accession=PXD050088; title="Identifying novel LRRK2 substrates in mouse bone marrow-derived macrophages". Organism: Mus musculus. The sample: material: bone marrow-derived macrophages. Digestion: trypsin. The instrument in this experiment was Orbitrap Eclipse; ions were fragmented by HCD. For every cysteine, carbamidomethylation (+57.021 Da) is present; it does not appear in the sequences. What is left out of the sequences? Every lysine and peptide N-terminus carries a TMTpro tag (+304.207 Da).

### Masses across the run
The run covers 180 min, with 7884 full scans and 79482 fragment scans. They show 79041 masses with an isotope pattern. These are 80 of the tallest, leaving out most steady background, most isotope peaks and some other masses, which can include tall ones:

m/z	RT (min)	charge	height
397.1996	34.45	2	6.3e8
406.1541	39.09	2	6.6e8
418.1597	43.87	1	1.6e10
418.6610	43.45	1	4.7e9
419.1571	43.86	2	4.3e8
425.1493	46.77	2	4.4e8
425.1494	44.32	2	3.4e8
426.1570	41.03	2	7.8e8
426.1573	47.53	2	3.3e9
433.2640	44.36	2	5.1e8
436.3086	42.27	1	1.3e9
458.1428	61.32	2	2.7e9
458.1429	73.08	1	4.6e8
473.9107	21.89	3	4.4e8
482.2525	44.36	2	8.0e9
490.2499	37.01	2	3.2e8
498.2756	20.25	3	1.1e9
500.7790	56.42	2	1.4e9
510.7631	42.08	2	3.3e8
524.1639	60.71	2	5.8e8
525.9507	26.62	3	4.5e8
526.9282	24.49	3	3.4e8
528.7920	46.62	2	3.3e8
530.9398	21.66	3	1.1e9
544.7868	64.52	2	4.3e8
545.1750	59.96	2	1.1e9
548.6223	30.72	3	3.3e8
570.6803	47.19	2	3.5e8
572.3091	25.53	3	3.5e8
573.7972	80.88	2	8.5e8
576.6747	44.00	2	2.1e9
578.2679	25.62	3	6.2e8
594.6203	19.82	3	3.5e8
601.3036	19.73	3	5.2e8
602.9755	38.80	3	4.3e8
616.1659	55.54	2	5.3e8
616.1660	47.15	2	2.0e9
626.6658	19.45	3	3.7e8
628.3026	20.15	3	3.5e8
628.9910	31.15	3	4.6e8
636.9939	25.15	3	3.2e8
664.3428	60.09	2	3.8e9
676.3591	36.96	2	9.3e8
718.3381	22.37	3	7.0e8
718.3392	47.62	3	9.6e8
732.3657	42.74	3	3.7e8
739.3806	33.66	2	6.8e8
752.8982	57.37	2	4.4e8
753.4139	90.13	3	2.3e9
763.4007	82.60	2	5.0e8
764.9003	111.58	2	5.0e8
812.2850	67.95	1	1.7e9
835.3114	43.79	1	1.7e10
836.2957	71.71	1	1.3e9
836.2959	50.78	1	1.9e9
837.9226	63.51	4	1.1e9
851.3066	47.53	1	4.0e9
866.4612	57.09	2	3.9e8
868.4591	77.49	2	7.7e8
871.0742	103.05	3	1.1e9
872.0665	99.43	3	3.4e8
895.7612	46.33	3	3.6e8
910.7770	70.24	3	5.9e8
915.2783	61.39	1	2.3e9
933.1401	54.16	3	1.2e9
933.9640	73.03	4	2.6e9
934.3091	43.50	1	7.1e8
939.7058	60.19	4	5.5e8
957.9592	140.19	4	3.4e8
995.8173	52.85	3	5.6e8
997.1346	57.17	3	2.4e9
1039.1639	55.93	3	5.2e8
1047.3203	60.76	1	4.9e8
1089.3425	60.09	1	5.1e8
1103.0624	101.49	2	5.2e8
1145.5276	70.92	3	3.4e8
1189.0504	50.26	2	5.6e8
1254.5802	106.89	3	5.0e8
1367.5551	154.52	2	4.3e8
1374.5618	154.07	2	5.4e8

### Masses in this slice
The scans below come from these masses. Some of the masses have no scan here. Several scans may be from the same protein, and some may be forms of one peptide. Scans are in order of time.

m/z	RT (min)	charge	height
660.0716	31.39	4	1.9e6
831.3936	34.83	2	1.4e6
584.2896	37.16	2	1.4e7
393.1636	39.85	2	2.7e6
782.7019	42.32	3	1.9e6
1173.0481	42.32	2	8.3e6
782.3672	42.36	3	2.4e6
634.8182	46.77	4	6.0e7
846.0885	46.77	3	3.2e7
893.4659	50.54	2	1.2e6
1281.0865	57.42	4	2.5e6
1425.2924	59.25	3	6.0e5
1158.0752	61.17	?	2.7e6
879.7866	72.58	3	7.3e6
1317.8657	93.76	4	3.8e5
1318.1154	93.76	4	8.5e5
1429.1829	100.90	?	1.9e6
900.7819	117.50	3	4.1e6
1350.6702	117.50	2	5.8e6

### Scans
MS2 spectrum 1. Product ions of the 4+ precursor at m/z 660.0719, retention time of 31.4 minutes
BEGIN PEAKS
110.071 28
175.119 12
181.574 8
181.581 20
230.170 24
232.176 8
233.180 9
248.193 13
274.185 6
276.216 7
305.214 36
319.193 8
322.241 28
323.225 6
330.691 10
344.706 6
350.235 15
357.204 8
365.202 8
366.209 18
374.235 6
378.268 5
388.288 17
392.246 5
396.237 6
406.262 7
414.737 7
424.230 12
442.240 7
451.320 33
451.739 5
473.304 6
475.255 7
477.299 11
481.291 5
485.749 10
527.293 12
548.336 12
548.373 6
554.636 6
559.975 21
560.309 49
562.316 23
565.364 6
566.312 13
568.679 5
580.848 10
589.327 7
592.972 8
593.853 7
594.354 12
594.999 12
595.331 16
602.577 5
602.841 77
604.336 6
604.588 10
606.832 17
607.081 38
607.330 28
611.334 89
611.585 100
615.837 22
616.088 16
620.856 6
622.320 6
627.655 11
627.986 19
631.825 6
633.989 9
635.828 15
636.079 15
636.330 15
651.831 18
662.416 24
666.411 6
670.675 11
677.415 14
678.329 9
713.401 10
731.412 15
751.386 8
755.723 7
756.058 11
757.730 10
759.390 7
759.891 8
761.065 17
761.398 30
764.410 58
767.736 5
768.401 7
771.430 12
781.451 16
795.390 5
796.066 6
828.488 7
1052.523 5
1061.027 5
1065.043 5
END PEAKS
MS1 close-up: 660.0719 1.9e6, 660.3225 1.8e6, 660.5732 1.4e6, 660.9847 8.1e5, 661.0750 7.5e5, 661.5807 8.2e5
Fragment ions: 110.071 [imm H], 305.214 [tag ion], 378.268 [a1], 406.262 [b1], 451.320 [y1], 477.299 [b2], 481.291 [y5^2], 485.749 [b7-H3PO4^2], 548.336 [b3], 593.853 [y7-H3PO4^2], 677.415 [y3], 764.410 [b5]
Possible peptides:
#1 TAATDHS(ph)LGDS(ph)RRQPEK (confidence 0.90)
Source protein: Trans-Golgi network integral membrane protein 1 (Tgoln1, Q62313) (or a close relative)

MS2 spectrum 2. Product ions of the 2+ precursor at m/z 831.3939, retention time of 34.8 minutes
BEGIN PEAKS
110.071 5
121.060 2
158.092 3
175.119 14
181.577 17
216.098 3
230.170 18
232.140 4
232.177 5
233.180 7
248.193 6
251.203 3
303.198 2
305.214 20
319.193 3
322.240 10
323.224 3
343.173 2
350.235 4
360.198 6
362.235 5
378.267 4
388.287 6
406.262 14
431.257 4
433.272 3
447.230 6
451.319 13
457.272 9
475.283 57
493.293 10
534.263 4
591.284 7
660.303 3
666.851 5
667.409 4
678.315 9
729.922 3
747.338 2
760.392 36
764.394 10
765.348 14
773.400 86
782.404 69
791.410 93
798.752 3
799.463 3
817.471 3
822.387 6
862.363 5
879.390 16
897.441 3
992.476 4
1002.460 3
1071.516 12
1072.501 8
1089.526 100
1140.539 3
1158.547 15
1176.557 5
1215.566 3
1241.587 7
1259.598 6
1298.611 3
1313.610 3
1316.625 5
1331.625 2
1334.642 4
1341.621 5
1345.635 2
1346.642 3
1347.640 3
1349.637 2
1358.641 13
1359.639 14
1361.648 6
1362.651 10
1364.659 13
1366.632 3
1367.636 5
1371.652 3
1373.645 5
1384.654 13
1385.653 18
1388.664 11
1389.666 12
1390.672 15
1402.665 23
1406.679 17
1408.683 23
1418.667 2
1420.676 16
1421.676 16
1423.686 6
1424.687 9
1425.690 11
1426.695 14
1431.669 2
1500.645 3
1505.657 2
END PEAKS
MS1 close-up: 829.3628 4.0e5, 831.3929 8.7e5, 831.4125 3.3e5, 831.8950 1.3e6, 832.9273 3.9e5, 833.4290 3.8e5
Fragment ions: 158.092 [y1-NH3], 175.119 [y1], 232.140 [y2], 305.214 [tag ion], 343.173 [y3-NH3], 360.198 [y3], 378.267 [a1], 406.262 [b1], 447.230 [y4], 475.283 [b2-H3PO4], 534.263 [y5], 591.284 [y6], 660.303 [y7-H2O], 678.315 [y7], 747.338 [y8-H2O], 765.348 [y8], 782.404 [p-H3PO4^2], 799.463 [b5-H3PO4], 822.387 [p-H2O^2], 862.363 [y9-NH3], 879.390 [y9], 897.441 [b5], 992.476 [y10], 1072.501 [y11-NH3], 1089.526 [y11], 1158.547 [y12-H3PO4], 1215.566 [b9]
Possible peptides:
#1 TS(ph)PLNSSGSSQGR (confidence 0.99)
Source protein: Poly(A) polymerase alpha (Papola, Q61183)

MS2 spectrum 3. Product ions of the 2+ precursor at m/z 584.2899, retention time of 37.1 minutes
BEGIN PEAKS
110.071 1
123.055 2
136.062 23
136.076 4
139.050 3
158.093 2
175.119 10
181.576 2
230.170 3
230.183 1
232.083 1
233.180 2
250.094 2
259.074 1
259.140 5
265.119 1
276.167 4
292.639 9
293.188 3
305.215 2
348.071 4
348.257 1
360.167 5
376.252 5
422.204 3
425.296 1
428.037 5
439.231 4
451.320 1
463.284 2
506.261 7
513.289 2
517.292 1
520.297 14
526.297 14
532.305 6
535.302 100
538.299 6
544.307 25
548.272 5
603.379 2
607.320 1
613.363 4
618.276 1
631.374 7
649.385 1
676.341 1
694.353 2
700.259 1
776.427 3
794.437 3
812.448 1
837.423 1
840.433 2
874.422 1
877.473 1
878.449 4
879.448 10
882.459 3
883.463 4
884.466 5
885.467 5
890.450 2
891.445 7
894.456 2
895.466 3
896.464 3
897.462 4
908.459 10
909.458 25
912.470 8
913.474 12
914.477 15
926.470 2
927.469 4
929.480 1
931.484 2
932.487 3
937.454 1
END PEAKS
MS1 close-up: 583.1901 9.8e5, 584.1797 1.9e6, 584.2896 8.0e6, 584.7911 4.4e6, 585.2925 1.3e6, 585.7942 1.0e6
Fragment ions: 136.076 [imm Y], 158.093 [y1-NH3], 175.119 [y1], 259.140 [y2-NH3], 276.167 [y2], 305.215 [tag ion], 348.257 [a1], 376.252 [b1], 422.204 [y3-NH3], 439.231 [y3], 463.284 [b2], 532.305 [b3-H3PO4], 535.302 [p-H3PO4^2], 538.299 [y4], 607.320 [y5-H3PO4], 631.374 [b4-H3PO4], 694.353 [y6-H3PO4], 794.437 [b5-H3PO4]
Possible peptides:
#1 ASS(ph)VYTR (confidence 0.98)
Source protein: C-C chemokine receptor type 5 (Ccr5, P51682)

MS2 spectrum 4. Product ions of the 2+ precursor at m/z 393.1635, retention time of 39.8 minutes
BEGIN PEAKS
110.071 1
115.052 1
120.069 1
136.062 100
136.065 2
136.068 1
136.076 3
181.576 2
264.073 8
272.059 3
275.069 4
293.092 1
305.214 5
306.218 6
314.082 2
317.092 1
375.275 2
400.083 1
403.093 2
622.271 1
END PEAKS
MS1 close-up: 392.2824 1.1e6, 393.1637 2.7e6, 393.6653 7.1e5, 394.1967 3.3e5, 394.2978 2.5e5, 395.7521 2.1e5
Fragment ions: no assignments
Possible peptides: no reliable match

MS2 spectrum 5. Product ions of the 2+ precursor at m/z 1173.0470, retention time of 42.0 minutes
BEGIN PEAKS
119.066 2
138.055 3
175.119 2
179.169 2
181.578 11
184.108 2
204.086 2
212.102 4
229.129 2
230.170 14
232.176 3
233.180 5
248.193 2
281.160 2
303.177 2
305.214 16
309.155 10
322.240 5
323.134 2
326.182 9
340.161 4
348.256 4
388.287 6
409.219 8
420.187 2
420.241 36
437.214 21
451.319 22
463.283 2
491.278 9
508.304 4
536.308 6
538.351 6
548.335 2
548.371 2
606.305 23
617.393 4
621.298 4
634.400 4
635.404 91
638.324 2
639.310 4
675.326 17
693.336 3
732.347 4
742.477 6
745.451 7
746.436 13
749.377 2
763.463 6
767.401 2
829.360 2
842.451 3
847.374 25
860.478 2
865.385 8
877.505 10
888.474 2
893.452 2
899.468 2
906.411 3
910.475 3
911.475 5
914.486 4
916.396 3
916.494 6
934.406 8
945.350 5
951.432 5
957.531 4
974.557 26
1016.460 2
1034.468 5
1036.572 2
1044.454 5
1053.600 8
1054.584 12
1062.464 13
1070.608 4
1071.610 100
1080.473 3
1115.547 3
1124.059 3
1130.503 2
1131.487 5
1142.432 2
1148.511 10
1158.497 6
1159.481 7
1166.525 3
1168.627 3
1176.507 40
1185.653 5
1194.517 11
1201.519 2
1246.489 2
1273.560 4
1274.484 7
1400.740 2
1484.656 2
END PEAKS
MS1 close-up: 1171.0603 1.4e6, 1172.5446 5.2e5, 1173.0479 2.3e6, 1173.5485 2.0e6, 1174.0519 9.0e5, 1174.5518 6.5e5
Fragment ions: 184.108 [int. NP-CO], 212.102 [int. NP], 305.214 [tag ion], 309.155 [int. NPP], 340.161 [int. QNP], 420.241 [b1], 437.214 [int. QNPP], 451.319 [y1], 463.283 [a2], 491.278 [b2], 538.351 [y2], 606.305 [b3], 617.393 [y3-H2O], 621.298 [int. PPNQPS], 635.404 [y3], 675.326 [b4-H3PO4], 732.347 [b5-H3PO4], 745.451 [y4-H2O], 746.436 [y4-NH3], 749.377 [y11-H2O^2], 763.463 [y4], 847.374 [b6-H3PO4], 860.478 [y5-NH3], 877.505 [y5], 934.406 [b7-H3PO4], 945.350 [b6], 957.531 [y6-NH3], 974.557 [y6], 1053.600 [y7-H2O], 1054.584 [y7-NH3], 1062.464 [b8-H3PO4], 1071.610 [y7], 1124.059 [p-H3PO4^2], 1142.432 [b8-H2O], 1168.627 [y8-NH3], 1176.507 [b9-H3PO4], 1185.653 [y8], 1246.489 [a9], 1273.560 [b10-H3PO4], 1274.484 [b9], 1400.740 [y10], 1484.656 [b12-H3PO4]
Possible peptides:
#1 DADS(ph)GDSQNPPNQPSK (confidence 0.95)
Source protein: Trans-Golgi network integral membrane protein 1 (Tgoln1, Q62313) (or a close relative)

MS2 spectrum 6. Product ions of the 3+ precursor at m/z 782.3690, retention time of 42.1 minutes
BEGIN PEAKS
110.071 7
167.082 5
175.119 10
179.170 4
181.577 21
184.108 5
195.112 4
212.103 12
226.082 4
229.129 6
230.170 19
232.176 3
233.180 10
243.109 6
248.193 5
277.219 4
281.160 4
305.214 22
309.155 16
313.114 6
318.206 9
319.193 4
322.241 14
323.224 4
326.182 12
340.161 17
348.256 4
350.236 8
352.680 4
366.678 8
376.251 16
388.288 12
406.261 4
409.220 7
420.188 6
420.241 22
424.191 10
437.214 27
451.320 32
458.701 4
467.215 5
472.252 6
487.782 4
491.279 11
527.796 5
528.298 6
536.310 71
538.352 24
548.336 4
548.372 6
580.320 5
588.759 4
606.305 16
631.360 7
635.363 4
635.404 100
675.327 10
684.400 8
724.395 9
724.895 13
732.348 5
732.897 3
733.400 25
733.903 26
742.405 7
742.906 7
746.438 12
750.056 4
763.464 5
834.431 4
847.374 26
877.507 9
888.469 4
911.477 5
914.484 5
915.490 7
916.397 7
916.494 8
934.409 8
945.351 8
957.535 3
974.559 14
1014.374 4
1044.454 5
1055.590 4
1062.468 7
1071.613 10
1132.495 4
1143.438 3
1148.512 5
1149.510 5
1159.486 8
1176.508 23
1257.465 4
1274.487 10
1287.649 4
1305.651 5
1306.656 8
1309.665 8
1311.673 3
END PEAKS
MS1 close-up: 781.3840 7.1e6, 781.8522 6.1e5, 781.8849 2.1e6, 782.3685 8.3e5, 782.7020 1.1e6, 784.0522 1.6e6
Same neutral mass as scan 5, in a different charge state and at about the same time. Shared peaks include scan 5's b9, y1, y2, y3, y4, y5, y6 and y7.
Fragment ions: 184.108 [int. NP-CO], 195.112 [int. PP], 212.103 [int. NP], 243.109 [int. QN], 305.214 [tag ion], 309.155 [int. NPP], 318.206 [y3^2], 340.161 [int. QNP], 420.241 [b1], 437.214 [int. QNPP], 451.320 [y1], 487.782 [y6^2], 491.279 [b2], 527.796 [y7-NH3^2], 528.298 [y7-NH3^2 iso1], 536.310 [y7^2], 538.352 [y2], 606.305 [b3], 635.404 [y3], 675.327 [b4-H3PO4], 732.348 [b5-H3PO4], 746.438 [y4-NH3], 763.464 [y4], 847.374 [b6-H3PO4], 877.507 [y5], 934.409 [b7-H3PO4], 945.351 [b6], 957.535 [y6-NH3], 974.559 [y6], 1014.374 [b7-H2O], 1062.468 [b8-H3PO4], 1071.613 [y7], 1176.508 [b9-H3PO4], 1257.465 [b9-NH3], 1274.487 [b9]
Possible peptides:
#1 DADS(ph)GDSQNPPNQPSK (confidence 0.99)
Source protein: Trans-Golgi network integral membrane protein 1 (Tgoln1, Q62313) (or a close relative)

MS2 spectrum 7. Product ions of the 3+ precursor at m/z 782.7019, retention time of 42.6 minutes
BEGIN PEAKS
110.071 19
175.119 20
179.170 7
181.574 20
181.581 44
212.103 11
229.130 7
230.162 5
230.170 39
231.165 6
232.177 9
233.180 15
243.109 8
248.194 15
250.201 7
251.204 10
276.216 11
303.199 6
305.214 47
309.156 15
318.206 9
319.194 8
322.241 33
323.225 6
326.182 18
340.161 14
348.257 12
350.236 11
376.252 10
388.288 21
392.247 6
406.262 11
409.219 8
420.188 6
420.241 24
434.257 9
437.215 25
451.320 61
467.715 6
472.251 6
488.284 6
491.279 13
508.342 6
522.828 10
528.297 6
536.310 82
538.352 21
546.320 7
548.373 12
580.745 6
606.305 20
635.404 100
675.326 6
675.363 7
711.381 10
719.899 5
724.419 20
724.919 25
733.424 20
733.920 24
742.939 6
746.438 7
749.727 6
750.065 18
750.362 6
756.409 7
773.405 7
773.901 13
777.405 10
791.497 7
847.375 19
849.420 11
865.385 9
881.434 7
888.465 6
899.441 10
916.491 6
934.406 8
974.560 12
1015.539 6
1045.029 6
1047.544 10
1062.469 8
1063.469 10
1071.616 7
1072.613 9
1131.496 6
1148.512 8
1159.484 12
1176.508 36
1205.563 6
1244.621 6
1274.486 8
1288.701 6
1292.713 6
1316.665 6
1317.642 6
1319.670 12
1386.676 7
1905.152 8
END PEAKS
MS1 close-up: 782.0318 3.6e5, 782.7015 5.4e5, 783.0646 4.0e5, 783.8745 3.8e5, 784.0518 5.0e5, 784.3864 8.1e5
Fragment ions: 305.214 [tag ion], 309.156 [int. NPP], 318.206 [y3^2], 340.161 [int. QNP], 392.247 [a1], 420.241 [b1], 437.215 [int. QNPP], 451.320 [y1], 491.279 [b2], 536.310 [y7^2], 538.352 [y2], 606.305 [b3], 635.404 [y3], 675.326 [b4-H2O], 746.438 [y4-NH3], 750.362 [b5], 847.375 [b6-H2O], 865.385 [b6], 934.406 [b7-H3PO4], 974.560 [y6], 1062.469 [b8-H3PO4], 1063.469 [b8-H3PO4 iso1], 1071.616 [y7], 1072.613 [y7 iso1], 1176.508 [b9-H3PO4], 1274.486 [b9]
Possible peptides:
#1 DADSGDS(ph)QNPPNQPSK picked at isotope +1 (confidence 0.90)
#2 DADS(ph)GDSQNPPNQPSK picked at isotope +1 (confidence 0.05)
Positional isomers that this scan does not fully resolve.
Source protein: Trans-Golgi network integral membrane protein 1 (Tgoln1, Q62313) (or a close relative)

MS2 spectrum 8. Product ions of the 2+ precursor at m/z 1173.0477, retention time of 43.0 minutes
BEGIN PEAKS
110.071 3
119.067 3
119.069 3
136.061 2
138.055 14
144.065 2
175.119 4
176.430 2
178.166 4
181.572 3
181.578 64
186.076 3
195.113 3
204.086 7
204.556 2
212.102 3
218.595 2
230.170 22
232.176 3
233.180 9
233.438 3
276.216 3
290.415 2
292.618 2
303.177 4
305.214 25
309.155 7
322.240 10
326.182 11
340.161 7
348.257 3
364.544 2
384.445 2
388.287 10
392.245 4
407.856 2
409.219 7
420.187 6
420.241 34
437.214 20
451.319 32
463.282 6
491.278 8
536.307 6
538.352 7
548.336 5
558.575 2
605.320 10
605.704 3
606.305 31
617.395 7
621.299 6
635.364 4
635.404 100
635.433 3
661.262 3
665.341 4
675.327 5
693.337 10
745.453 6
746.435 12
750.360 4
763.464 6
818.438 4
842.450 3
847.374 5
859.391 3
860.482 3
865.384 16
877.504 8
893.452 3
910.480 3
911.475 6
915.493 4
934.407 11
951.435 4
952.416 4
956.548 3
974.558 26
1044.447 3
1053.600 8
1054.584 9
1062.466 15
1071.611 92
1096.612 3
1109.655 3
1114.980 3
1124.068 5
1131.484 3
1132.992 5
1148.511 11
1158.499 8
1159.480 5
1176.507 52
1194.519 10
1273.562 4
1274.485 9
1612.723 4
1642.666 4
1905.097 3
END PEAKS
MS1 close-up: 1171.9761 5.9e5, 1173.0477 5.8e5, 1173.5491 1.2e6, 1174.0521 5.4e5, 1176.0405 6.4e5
Same precursor as scan 5. A modification may sit on another residue here, which would move the fragments between the two sites. The peaks in common include scan 5's b9, y1, y2, y3, y4, y5, y6 and y7.
Fragment ions: 195.113 [int. PP], 212.102 [int. NP], 305.214 [tag ion], 309.155 [int. NPP], 340.161 [int. QNP], 392.245 [a1], 420.241 [b1], 437.214 [int. QNPP], 451.319 [y1], 463.282 [a2], 491.278 [b2], 538.352 [y2], 606.305 [b3], 617.395 [y3-H2O], 621.299 [int. PPNQPS], 635.404 [y3], 665.341 [a4], 675.327 [b4-H2O], 693.337 [b4], 745.453 [y4-H2O], 746.435 [y4-NH3], 750.360 [b5], 763.464 [y4], 847.374 [b6-H2O], 860.482 [y5-NH3], 865.384 [b6], 877.504 [y5], 934.407 [b7-H3PO4], 956.548 [y6-H2O], 974.558 [y6], 1053.600 [y7-H2O], 1054.584 [y7-NH3], 1062.466 [b8-H3PO4], 1071.611 [y7], 1124.068 [p-H3PO4^2], 1176.507 [b9-H3PO4], 1273.562 [b10-H3PO4], 1274.485 [b9], 1612.723 [b13-H3PO4]
Possible peptides:
#1 DADSGDS(ph)QNPPNQPSK (confidence 0.99)
Source protein: Trans-Golgi network integral membrane protein 1 (Tgoln1, Q62313) (or a close relative)

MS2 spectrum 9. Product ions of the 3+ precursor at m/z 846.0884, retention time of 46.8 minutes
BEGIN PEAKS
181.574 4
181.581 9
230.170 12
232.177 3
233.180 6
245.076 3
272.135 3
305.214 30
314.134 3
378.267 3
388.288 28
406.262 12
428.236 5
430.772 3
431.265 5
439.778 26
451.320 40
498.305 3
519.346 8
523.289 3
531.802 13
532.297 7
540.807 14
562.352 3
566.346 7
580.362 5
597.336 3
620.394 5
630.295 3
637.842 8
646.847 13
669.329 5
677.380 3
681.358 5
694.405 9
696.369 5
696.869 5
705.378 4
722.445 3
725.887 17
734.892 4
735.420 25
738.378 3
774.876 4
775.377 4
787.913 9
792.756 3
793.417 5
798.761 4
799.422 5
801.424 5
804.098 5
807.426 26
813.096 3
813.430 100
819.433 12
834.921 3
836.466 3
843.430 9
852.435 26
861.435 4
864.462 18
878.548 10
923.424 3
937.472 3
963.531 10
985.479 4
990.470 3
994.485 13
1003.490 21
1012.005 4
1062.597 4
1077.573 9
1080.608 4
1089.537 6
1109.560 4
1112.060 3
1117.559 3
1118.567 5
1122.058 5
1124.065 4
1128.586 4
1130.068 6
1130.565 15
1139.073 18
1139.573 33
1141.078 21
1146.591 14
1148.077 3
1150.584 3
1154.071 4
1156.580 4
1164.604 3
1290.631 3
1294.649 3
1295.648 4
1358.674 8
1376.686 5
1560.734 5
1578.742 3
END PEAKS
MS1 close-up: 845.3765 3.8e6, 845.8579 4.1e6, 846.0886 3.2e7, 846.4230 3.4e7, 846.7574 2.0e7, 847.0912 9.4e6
Fragment ions: 245.076 [int. DE], 272.135 [int. DR], 305.214 [tag ion], 378.267 [a1], 406.262 [b1], 428.236 [int. DRR], 430.772 [y4-H2O^2], 431.265 [y4-NH3^2], 439.778 [y4^2], 451.320 [y1], 519.346 [b2], 531.802 [y6-H2O^2], 532.297 [y6-NH3^2], 540.807 [y6^2], 566.346 [y2], 620.394 [b3], 637.842 [y8-H2O^2], 646.847 [y8^2], 681.358 [y9-H3PO4^2], 722.445 [y3], 735.420 [b4], 738.378 [y10-H3PO4^2], 787.913 [y11-H3PO4^2], 813.430 [p-H3PO4^3], 836.466 [a5], 852.435 [y12-H3PO4^2], 864.462 [b5], 878.548 [y4], 963.531 [b6], 994.485 [b15-H3PO4^2], 1062.597 [y6-H2O], 1077.573 [b7], 1080.608 [y6], 1146.591 [b8-H3PO4], 1358.674 [b10-H3PO4], 1560.734 [b12-H3PO4]
Possible peptides:
#1 TLTDEVNS(ph)PDSDRRDK (confidence 0.95)
Source protein: SWI/SNF complex subunit SMARCC2 (Smarcc2, Q6PDG5)

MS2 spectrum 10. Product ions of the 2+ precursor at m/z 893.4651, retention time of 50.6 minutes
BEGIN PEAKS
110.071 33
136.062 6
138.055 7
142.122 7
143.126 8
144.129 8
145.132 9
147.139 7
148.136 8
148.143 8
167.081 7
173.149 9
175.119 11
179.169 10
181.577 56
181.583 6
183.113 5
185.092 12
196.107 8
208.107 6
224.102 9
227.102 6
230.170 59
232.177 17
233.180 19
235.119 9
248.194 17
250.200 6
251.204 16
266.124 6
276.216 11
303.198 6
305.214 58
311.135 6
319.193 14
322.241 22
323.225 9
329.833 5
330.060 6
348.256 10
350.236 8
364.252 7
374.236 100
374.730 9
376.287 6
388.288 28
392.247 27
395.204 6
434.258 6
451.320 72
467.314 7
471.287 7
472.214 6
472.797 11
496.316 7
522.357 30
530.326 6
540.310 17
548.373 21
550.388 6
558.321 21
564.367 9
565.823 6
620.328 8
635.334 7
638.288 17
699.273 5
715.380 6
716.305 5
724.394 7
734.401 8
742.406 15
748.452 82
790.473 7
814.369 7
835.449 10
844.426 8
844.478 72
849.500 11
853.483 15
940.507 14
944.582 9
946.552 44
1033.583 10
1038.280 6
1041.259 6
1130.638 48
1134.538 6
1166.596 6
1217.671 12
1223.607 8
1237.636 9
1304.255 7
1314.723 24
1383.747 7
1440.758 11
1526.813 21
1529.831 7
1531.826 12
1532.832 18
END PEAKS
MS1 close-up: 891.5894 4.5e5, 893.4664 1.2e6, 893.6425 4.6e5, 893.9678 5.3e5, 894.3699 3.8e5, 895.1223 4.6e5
Fragment ions: 305.214 [tag ion], 451.320 [y1], 471.287 [b2-H3PO4], 472.214 [b1], 522.357 [y2], 558.321 [b3-H3PO4], 565.823 [y8^2], 638.288 [b3-H2O], 742.406 [b5-H3PO4], 748.452 [y4], 844.478 [p-H3PO4^2], 849.500 [y5], 940.507 [b7-H3PO4], 946.552 [y6], 1033.583 [y7], 1130.638 [y8], 1166.596 [b9-H3PO4], 1217.671 [y9], 1237.636 [b10-H3PO4], 1314.723 [y10]
Possible peptides:
#1 S(ph)PSPSPTPEAK (confidence 0.99)
Source protein: SWI/SNF complex subunit SMARCC2 (Smarcc2, Q6PDG5)

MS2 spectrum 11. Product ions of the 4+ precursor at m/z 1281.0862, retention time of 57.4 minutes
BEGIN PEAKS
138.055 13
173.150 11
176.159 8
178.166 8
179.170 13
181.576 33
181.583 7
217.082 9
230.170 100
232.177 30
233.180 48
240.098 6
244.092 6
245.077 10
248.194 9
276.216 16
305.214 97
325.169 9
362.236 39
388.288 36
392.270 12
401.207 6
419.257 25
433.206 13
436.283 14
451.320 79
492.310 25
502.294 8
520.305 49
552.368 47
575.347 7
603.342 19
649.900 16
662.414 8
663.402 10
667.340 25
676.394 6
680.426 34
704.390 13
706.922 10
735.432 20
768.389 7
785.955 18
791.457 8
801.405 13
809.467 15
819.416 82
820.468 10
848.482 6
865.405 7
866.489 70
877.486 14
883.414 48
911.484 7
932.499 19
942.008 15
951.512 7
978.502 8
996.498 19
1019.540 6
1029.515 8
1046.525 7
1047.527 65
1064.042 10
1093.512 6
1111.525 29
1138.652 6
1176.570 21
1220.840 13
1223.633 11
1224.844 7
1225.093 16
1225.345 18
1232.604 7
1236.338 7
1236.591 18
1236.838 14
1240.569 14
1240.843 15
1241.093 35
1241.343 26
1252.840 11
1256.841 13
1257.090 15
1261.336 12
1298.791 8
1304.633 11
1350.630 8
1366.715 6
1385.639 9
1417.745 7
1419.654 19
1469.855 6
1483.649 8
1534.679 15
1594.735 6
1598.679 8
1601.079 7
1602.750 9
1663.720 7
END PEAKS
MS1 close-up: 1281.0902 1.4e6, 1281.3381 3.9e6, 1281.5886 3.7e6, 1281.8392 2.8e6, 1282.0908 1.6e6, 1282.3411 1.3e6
Fragment ions: 217.082 [int. TD], 244.092 [int. QD], 245.077 [int. DE], 305.214 [tag ion], 362.236 [b1], 419.257 [b2], 451.320 [y1], 492.310 [a3], 502.294 [b3-H2O], 520.305 [b3], 552.368 [y2], 603.342 [b4-CH4SO], 649.900 [y6^2], 662.414 [y3-H2O], 663.402 [y3-NH3], 667.340 [b4], 680.426 [y3], 704.390 [b5-CH4SO], 706.922 [y7^2], 735.432 [y8^2], 768.389 [b5], 785.955 [y9^2], 791.457 [y4-H2O], 809.467 [y4], 819.416 [b6-CH4SO], 820.468 [y10-H3PO4^2], 848.482 [y5-H2O], 865.405 [b6-H2O], 866.489 [y5], 877.486 [y11-H3PO4^2], 883.414 [b6], 932.499 [b7-CH4SO], 942.008 [y12-H3PO4^2], 996.498 [b7], 1047.527 [b8-CH4SO], 1064.042 [y14-H3PO4^2], 1093.512 [b8-H2O], 1111.525 [b8], 1176.570 [b9-CH4SO], 1240.569 [b9], 1298.791 [y6], 1304.633 [b10-CH4SO], 1419.654 [b11-CH4SO], 1469.855 [y8], 1483.649 [b11], 1534.679 [y32^3], 1598.679 [b12], 1663.720 [b13-CH4SO]
Possible peptides:
#1 GGTM(ox)TDLDEQDDESM(ox)ETTGKDEDENS(ph)TGNKGEQTK (confidence 0.95)
Source protein: SWI/SNF complex subunit SMARCC2 (Smarcc2, Q6PDG5)

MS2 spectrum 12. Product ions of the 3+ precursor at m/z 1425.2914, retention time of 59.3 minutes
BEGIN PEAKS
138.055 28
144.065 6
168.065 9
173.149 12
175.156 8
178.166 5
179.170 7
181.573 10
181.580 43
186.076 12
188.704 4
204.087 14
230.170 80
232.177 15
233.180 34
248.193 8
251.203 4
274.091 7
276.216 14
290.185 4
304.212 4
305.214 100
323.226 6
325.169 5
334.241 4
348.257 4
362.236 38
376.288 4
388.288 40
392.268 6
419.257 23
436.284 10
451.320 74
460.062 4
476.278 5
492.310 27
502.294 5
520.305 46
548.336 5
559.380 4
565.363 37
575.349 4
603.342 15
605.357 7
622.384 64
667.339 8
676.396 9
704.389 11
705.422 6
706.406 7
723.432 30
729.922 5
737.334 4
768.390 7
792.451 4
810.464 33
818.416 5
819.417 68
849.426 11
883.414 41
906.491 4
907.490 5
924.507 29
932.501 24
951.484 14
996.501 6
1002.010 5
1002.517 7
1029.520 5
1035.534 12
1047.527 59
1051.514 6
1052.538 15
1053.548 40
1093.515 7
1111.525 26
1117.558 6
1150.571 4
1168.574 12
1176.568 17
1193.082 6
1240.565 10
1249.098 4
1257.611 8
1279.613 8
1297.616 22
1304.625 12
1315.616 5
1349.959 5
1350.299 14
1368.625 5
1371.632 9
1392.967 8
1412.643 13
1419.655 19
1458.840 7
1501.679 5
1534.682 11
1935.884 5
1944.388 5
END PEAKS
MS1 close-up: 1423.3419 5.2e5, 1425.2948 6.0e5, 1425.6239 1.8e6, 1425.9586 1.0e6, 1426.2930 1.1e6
Against scan 11, this peptide measures about 847.46 Da lighter. Shared peaks include scan 11's b3, b4, b5, b6, b7, b8, b9 and y1. Shifted by that mass: that scan's y8 to 622.384 (y3 here).
Fragment ions: 305.214 [tag ion], 334.241 [a1], 362.236 [b1], 419.257 [b2], 451.320 [y1], 492.310 [a3], 502.294 [b3-H2O], 520.305 [b3], 548.336 [y2-NH3], 565.363 [y2], 603.342 [b4-CH4SO], 605.357 [y3-NH3], 622.384 [y3], 667.339 [b4], 704.389 [b5-CH4SO], 705.422 [y4-H2O], 706.406 [y4-NH3], 723.432 [y4], 768.390 [b5], 792.451 [y5-H2O], 810.464 [y5], 819.417 [b6-CH4SO], 883.414 [b6], 906.491 [y6-H2O], 924.507 [y6], 932.501 [b7-CH4SO], 951.484 [y12^2], 996.501 [b7], 1002.010 [y13^2], 1002.517 [y13^2 iso1], 1035.534 [y7-H2O], 1047.527 [b8-CH4SO], 1052.538 [y14^2], 1053.548 [y7], 1093.515 [b8-H2O], 1111.525 [b8], 1150.571 [y8-H2O], 1168.574 [y8], 1176.568 [b9-CH4SO], 1240.565 [b9], 1279.613 [y9-H2O], 1297.616 [y9], 1304.625 [b10-CH4SO], 1368.625 [b10], 1412.643 [y10], 1419.655 [b11-CH4SO], 1534.682 [b12-CH4SO]
Possible peptides:
#1 GGTM(ox)TDLDEQDDES(ph)M(ox)ETTGKDEDENSTGNK (confidence 0.90)
#2 GGTM(ox)TDLDEQDDESM(ox)ET(ph)TGKDEDENSTGNK (confidence 0.05)
Positional isomers that this scan does not fully resolve.
Source protein: SWI/SNF complex subunit SMARCC2 (Smarcc2, Q6PDG5)

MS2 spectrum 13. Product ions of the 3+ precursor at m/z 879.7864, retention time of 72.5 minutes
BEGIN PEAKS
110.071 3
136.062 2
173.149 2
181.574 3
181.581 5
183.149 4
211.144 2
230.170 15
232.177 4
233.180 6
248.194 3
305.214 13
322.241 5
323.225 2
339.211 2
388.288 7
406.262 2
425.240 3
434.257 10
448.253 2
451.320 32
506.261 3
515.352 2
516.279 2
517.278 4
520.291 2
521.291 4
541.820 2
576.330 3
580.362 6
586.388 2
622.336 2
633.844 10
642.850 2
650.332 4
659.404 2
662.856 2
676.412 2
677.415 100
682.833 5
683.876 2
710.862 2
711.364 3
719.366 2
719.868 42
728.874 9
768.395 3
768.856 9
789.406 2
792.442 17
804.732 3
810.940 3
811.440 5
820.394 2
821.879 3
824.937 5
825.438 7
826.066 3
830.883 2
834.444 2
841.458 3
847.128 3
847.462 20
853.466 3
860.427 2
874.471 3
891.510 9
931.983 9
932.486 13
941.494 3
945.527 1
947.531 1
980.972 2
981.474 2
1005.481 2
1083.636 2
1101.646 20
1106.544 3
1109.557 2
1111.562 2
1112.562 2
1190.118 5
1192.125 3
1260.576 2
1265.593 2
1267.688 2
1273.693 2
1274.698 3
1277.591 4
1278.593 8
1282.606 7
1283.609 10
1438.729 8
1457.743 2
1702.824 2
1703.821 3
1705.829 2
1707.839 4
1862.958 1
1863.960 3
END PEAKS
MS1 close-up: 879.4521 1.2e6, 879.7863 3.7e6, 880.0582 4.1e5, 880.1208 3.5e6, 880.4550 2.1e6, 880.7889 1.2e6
Fragment ions: 183.149 [int. PI-CO], 211.144 [int. PI], 305.214 [tag ion], 339.211 [y3^2], 406.262 [a1], 425.240 [int. DPIV], 434.257 [b1], 451.320 [y1], 521.291 [b2], 541.820 [b4^2], 576.330 [b5-H3PO4^2], 580.362 [y2], 622.336 [a3], 633.844 [b6-H3PO4^2], 650.332 [b3], 659.404 [y3-H2O], 677.415 [y3], 682.833 [b6^2], 719.868 [b8-H3PO4^2], 768.395 [b9-H3PO4^2], 768.856 [b8^2], 792.442 [y4], 824.937 [b10-H3PO4^2], 825.438 [b10-H3PO4^2 iso1], 847.128 [p-H3PO4^3], 891.510 [y5], 931.983 [b12-H3PO4^2], 932.486 [b12-H3PO4^2 iso1], 945.527 [y12-H3PO4^2], 980.972 [b12^2], 981.474 [b12^2 iso1], 1083.636 [y7-H2O], 1101.646 [y7], 1273.693 [y9], 1274.698 [y9 iso1], 1438.729 [b8-H3PO4], 1457.743 [y11-H3PO4], 1862.958 [b12-H3PO4], 1863.960 [b12-H3PO4 iso1]
Possible peptides:
#1 ESEKS(ph)DGDPIVDPEK (confidence 0.99)
Source protein: SWI/SNF complex subunit SMARCC2 (Smarcc2, Q6PDG5)

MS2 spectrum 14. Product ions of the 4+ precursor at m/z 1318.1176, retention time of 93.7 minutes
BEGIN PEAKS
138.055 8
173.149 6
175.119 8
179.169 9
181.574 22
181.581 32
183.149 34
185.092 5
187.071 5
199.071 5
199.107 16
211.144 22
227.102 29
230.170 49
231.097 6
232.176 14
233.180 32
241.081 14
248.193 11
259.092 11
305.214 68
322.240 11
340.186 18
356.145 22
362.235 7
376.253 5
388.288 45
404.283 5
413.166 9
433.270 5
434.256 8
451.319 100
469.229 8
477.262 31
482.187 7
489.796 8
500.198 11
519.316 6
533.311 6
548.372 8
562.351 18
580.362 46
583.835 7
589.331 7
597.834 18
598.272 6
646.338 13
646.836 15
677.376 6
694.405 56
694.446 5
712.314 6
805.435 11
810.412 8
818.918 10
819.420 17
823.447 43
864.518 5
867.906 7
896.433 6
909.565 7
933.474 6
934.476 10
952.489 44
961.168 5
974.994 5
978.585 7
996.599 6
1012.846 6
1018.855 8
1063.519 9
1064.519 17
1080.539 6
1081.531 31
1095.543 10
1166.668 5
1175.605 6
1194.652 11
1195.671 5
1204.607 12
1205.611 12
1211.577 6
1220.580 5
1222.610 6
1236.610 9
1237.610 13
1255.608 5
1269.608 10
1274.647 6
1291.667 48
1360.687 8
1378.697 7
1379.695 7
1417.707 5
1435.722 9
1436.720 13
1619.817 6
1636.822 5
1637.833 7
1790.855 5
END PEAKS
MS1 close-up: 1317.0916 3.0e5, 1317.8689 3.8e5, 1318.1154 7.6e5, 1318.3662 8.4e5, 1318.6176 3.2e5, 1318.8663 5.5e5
Fragment ions: 183.149 [int. PL-CO], 185.092 [int. SP], 187.071 [int. EG], 199.107 [int. PT], 211.144 [int. PL], 227.102 [int. EP], 231.097 [int. TE], 241.081 [int. EE-H2O], 259.092 [int. EE], 305.214 [tag ion], 340.186 [int. PLE], 356.145 [int. EPE], 362.235 [b1], 413.166 [int. PEEG], 451.319 [y1], 469.229 [int. PLEE], 477.262 [b2], 489.796 [b4-H3PO4^2], 500.198 [int. PEEGS], 533.311 [b5-H3PO4^2], 562.351 [y2-H2O], 580.362 [y2], 597.834 [b6-H3PO4^2], 598.272 [int. PLEEE], 646.338 [y8^2], 646.836 [y8^2 iso1], 677.376 [y3-NH3], 694.405 [y3], 712.314 [int. PLEEEN], 805.435 [y4-H2O], 818.918 [b10-H3PO4^2], 819.420 [b10-H3PO4^2 iso1], 823.447 [y4], 867.906 [b10^2], 909.565 [b3], 934.476 [y5-H2O], 952.489 [y5], 978.585 [b4-H3PO4], 1063.519 [y6-H2O], 1064.519 [y6-H2O iso1], 1081.531 [y6], 1194.652 [b6-H3PO4], 1291.667 [y8], 1360.687 [y9-H2O], 1378.697 [y9], 1379.695 [y9 iso1], 1417.707 [y10-H2O], 1435.722 [y10], 1436.720 [y10 iso1], 1636.822 [b10-H3PO4], 1637.833 [b10-H3PO4 iso1], 1790.855 [y13]
Possible peptides:
#1 GDKS(ph)SEPTEDVET(ph)KEIEEGDTEPEEGSPLEEENEK picked at isotope +1 (confidence 0.35)
#2 GDKSS(ph)EPTEDVET(ph)KEIEEGDTEPEEGSPLEEENEK picked at isotope +1 (confidence 0.25)
#3 GDKS(ph)SEPTEDVETKEIEEGDT(ph)EPEEGSPLEEENEK picked at isotope +1 (confidence 0.20)
#4 GDKSS(ph)EPTEDVETKEIEEGDT(ph)EPEEGSPLEEENEK picked at isotope +1 (confidence 0.15)
Positional isomers that this scan does not fully resolve.
Source protein: Trans-Golgi network integral membrane protein 1 (Tgoln1, Q62313) (or a close relative)

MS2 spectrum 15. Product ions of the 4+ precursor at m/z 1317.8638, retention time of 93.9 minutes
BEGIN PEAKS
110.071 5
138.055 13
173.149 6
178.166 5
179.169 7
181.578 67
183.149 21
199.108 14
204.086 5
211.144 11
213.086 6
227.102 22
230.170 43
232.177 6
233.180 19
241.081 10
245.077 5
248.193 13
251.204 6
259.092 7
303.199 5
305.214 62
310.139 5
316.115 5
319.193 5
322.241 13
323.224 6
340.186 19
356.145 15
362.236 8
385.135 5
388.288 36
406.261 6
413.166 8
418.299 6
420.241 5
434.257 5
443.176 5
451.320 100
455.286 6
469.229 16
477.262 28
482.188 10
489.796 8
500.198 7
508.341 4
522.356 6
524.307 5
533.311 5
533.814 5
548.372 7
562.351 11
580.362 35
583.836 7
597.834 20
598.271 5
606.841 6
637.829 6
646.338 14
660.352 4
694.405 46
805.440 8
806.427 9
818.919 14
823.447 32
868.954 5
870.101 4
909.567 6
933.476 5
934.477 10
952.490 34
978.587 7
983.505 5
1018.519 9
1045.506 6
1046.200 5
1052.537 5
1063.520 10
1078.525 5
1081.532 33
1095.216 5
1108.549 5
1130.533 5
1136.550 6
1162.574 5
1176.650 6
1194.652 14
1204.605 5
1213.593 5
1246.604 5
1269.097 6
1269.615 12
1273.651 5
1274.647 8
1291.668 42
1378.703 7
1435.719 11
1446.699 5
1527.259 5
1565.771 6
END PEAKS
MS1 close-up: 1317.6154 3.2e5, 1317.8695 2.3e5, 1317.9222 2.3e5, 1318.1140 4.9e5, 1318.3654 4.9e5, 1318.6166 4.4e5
Fragment ions: 183.149 [int. PL-CO], 199.108 [int. PT], 211.144 [int. PL], 227.102 [int. EP], 241.081 [int. EE-H2O], 245.077 [int. ED], 259.092 [int. EE], 305.214 [tag ion], 316.115 [int. EEG], 340.186 [int. PLE], 356.145 [int. EPE], 362.236 [b1], 413.166 [int. PEEG], 443.176 [int. PTED], 451.320 [y1], 455.286 [b3^2], 469.229 [int. PLEE], 477.262 [b2], 489.796 [b4-H3PO4^2], 500.198 [int. PEEGS], 533.311 [b5-H3PO4^2], 533.814 [b5-H3PO4^2 iso1], 562.351 [y2-H2O], 580.362 [y2], 597.834 [b6-H3PO4^2], 598.271 [int. PLEEE], 646.338 [y8^2], 694.405 [y3], 805.440 [y4-H2O], 806.427 [y4-NH3], 818.919 [b10-H3PO4^2], 823.447 [y4], 909.567 [b3], 934.477 [y5-H2O], 952.490 [y5], 978.587 [b4-H3PO4], 983.505 [b13-H3PO4^2], 1063.520 [y6-H2O], 1081.532 [y6], 1194.652 [b6-H3PO4], 1273.651 [y8-H2O], 1291.668 [y8], 1378.703 [y9], 1435.719 [y10], 1527.259 [b19^2]
Possible peptides:
#1 GDKS(ph)SEPTEDVETKEIEEGDT(ph)EPEEGSPLEEENEK (confidence 0.55)
#2 GDKS(ph)SEPTEDVET(ph)KEIEEGDTEPEEGSPLEEENEK (confidence 0.20)
#3 GDKS(ph)SEPTEDVETKEIEEGDTEPEEGS(ph)PLEEENEK (confidence 0.15)
#4 GDKSS(ph)EPTEDVETKEIEEGDT(ph)EPEEGSPLEEENEK (confidence 0.05)
Positional isomers that this scan does not fully resolve.
Source protein: Trans-Golgi network integral membrane protein 1 (Tgoln1, Q62313) (or a close relative)

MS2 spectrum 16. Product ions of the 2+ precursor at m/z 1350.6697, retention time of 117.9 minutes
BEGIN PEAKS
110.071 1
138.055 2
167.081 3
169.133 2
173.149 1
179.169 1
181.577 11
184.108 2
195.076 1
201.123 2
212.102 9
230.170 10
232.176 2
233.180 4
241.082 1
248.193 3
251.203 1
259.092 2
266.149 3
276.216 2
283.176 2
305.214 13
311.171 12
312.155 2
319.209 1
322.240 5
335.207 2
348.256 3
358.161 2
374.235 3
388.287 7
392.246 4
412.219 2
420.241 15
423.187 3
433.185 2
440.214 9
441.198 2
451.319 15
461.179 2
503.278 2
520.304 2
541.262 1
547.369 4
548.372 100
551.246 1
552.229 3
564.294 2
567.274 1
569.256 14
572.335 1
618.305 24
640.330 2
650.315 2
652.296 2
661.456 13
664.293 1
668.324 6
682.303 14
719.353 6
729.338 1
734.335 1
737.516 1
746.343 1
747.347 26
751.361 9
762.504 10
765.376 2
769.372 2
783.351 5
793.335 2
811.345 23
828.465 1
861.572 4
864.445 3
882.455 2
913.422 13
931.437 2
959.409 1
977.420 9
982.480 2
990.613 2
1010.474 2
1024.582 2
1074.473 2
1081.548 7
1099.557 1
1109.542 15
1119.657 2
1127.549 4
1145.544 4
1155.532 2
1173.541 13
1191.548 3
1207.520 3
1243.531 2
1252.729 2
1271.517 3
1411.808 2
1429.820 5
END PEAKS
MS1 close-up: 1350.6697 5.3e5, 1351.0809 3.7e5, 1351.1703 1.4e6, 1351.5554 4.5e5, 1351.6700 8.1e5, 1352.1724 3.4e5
Fragment ions: 184.108 [int. PN-CO], 201.123 [int. VT], 212.102 [int. PN], 241.082 [int. EE-H2O], 259.092 [int. EE], 305.214 [tag ion], 311.171 [int. VPN], 358.161 [int. VEE], 392.246 [a1], 420.241 [b1], 440.214 [int. PNVE], 451.319 [y1], 461.179 [int. PS(ph)PV], 503.278 [b2-CH4SO], 548.372 [y2], 567.274 [b2], 569.256 [int. PNVEE], 618.305 [b3-CH4SO], 661.456 [y3], 664.293 [b3-H2O], 668.324 [int. PNVEEV], 682.303 [b3], 747.347 [b4-CH4SO], 762.504 [y4], 783.351 [a4], 793.335 [b4-H2O], 811.345 [b4], 861.572 [y5], 977.420 [b6-H3PO4], 990.613 [y6], 1074.473 [b7-H3PO4], 1119.657 [y7], 1173.541 [b8-H3PO4], 1207.520 [b8-CH4SO], 1243.531 [a8], 1271.517 [b8], 1411.808 [y10-H2O], 1429.820 [y10]
Possible peptides:
#1 DM(ox)DEPS(ph)PVPNVEEVTLPK (confidence 0.99)
Source protein: SWI/SNF complex subunit SMARCC2 (Smarcc2, Q6PDG5)

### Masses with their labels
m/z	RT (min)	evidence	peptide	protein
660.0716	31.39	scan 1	TAATDHS(ph)LGDS(ph)RRQPEK	Tgoln1 (or a close relative)
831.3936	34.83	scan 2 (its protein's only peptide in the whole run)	TS(ph)PLNSSGSSQGR	Papola (rests on one peptide)
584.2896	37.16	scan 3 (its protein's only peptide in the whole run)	ASS(ph)VYTR	Ccr5 (rests on one peptide)
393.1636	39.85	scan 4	not assigned	-
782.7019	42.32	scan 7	DADSGDS(ph)QNPPNQPSK picked at isotope +1 (site uncertain)	Tgoln1 (or a close relative)
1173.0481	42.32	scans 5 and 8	DADSGDS(ph)QNPPNQPSK	Tgoln1 (or a close relative)
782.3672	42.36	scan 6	DADS(ph)GDSQNPPNQPSK	Tgoln1 (or a close relative)
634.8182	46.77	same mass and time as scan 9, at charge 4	TLTDEVNS(ph)PDSDRRDK	Smarcc2
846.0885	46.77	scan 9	TLTDEVNS(ph)PDSDRRDK	Smarcc2
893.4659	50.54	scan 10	S(ph)PSPSPTPEAK	Smarcc2
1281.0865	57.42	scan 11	GGTM(ox)TDLDEQDDESM(ox)ETTGKDEDENS(ph)TGNKGEQTK	Smarcc2
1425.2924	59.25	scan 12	GGTM(ox)TDLDEQDDES(ph)M(ox)ETTGKDEDENSTGNK (site uncertain)	Smarcc2
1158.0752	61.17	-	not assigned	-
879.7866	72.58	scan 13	ESEKS(ph)DGDPIVDPEK	Smarcc2
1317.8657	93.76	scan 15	GDKS(ph)SEPTEDVETKEIEEGDT(ph)EPEEGSPLEEENEK (site uncertain)	Tgoln1 (or a close relative)
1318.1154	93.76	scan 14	GDKS(ph)SEPTEDVET(ph)KEIEEGDTEPEEGSPLEEENEK picked at isotope +1 (site uncertain)	Tgoln1 (or a close relative)
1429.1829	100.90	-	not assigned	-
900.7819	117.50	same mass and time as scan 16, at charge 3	DM(ox)DEPS(ph)PVPNVEEVTLPK	Smarcc2
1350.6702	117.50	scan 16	DM(ox)DEPS(ph)PVPNVEEVTLPK	Smarcc2

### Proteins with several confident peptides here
- Scans 1, 5, 6, 7, 8, 14 and 15: 3 peptides of Trans-Golgi network integral membrane protein 1 (Tgoln1, Q62313). These scans cover residues 25-40, 88-104 and 227-261 of its 353 residues. Each could also come from a close relative.
- Scans 9, 10, 11, 12, 13 and 16: 6 peptides of SWI/SNF complex subunit SMARCC2 (Smarcc2, Q6PDG5). These scans cover residues 276-291, 302-312, 342-359, 374-408 and 809-823 of its 1213 residues.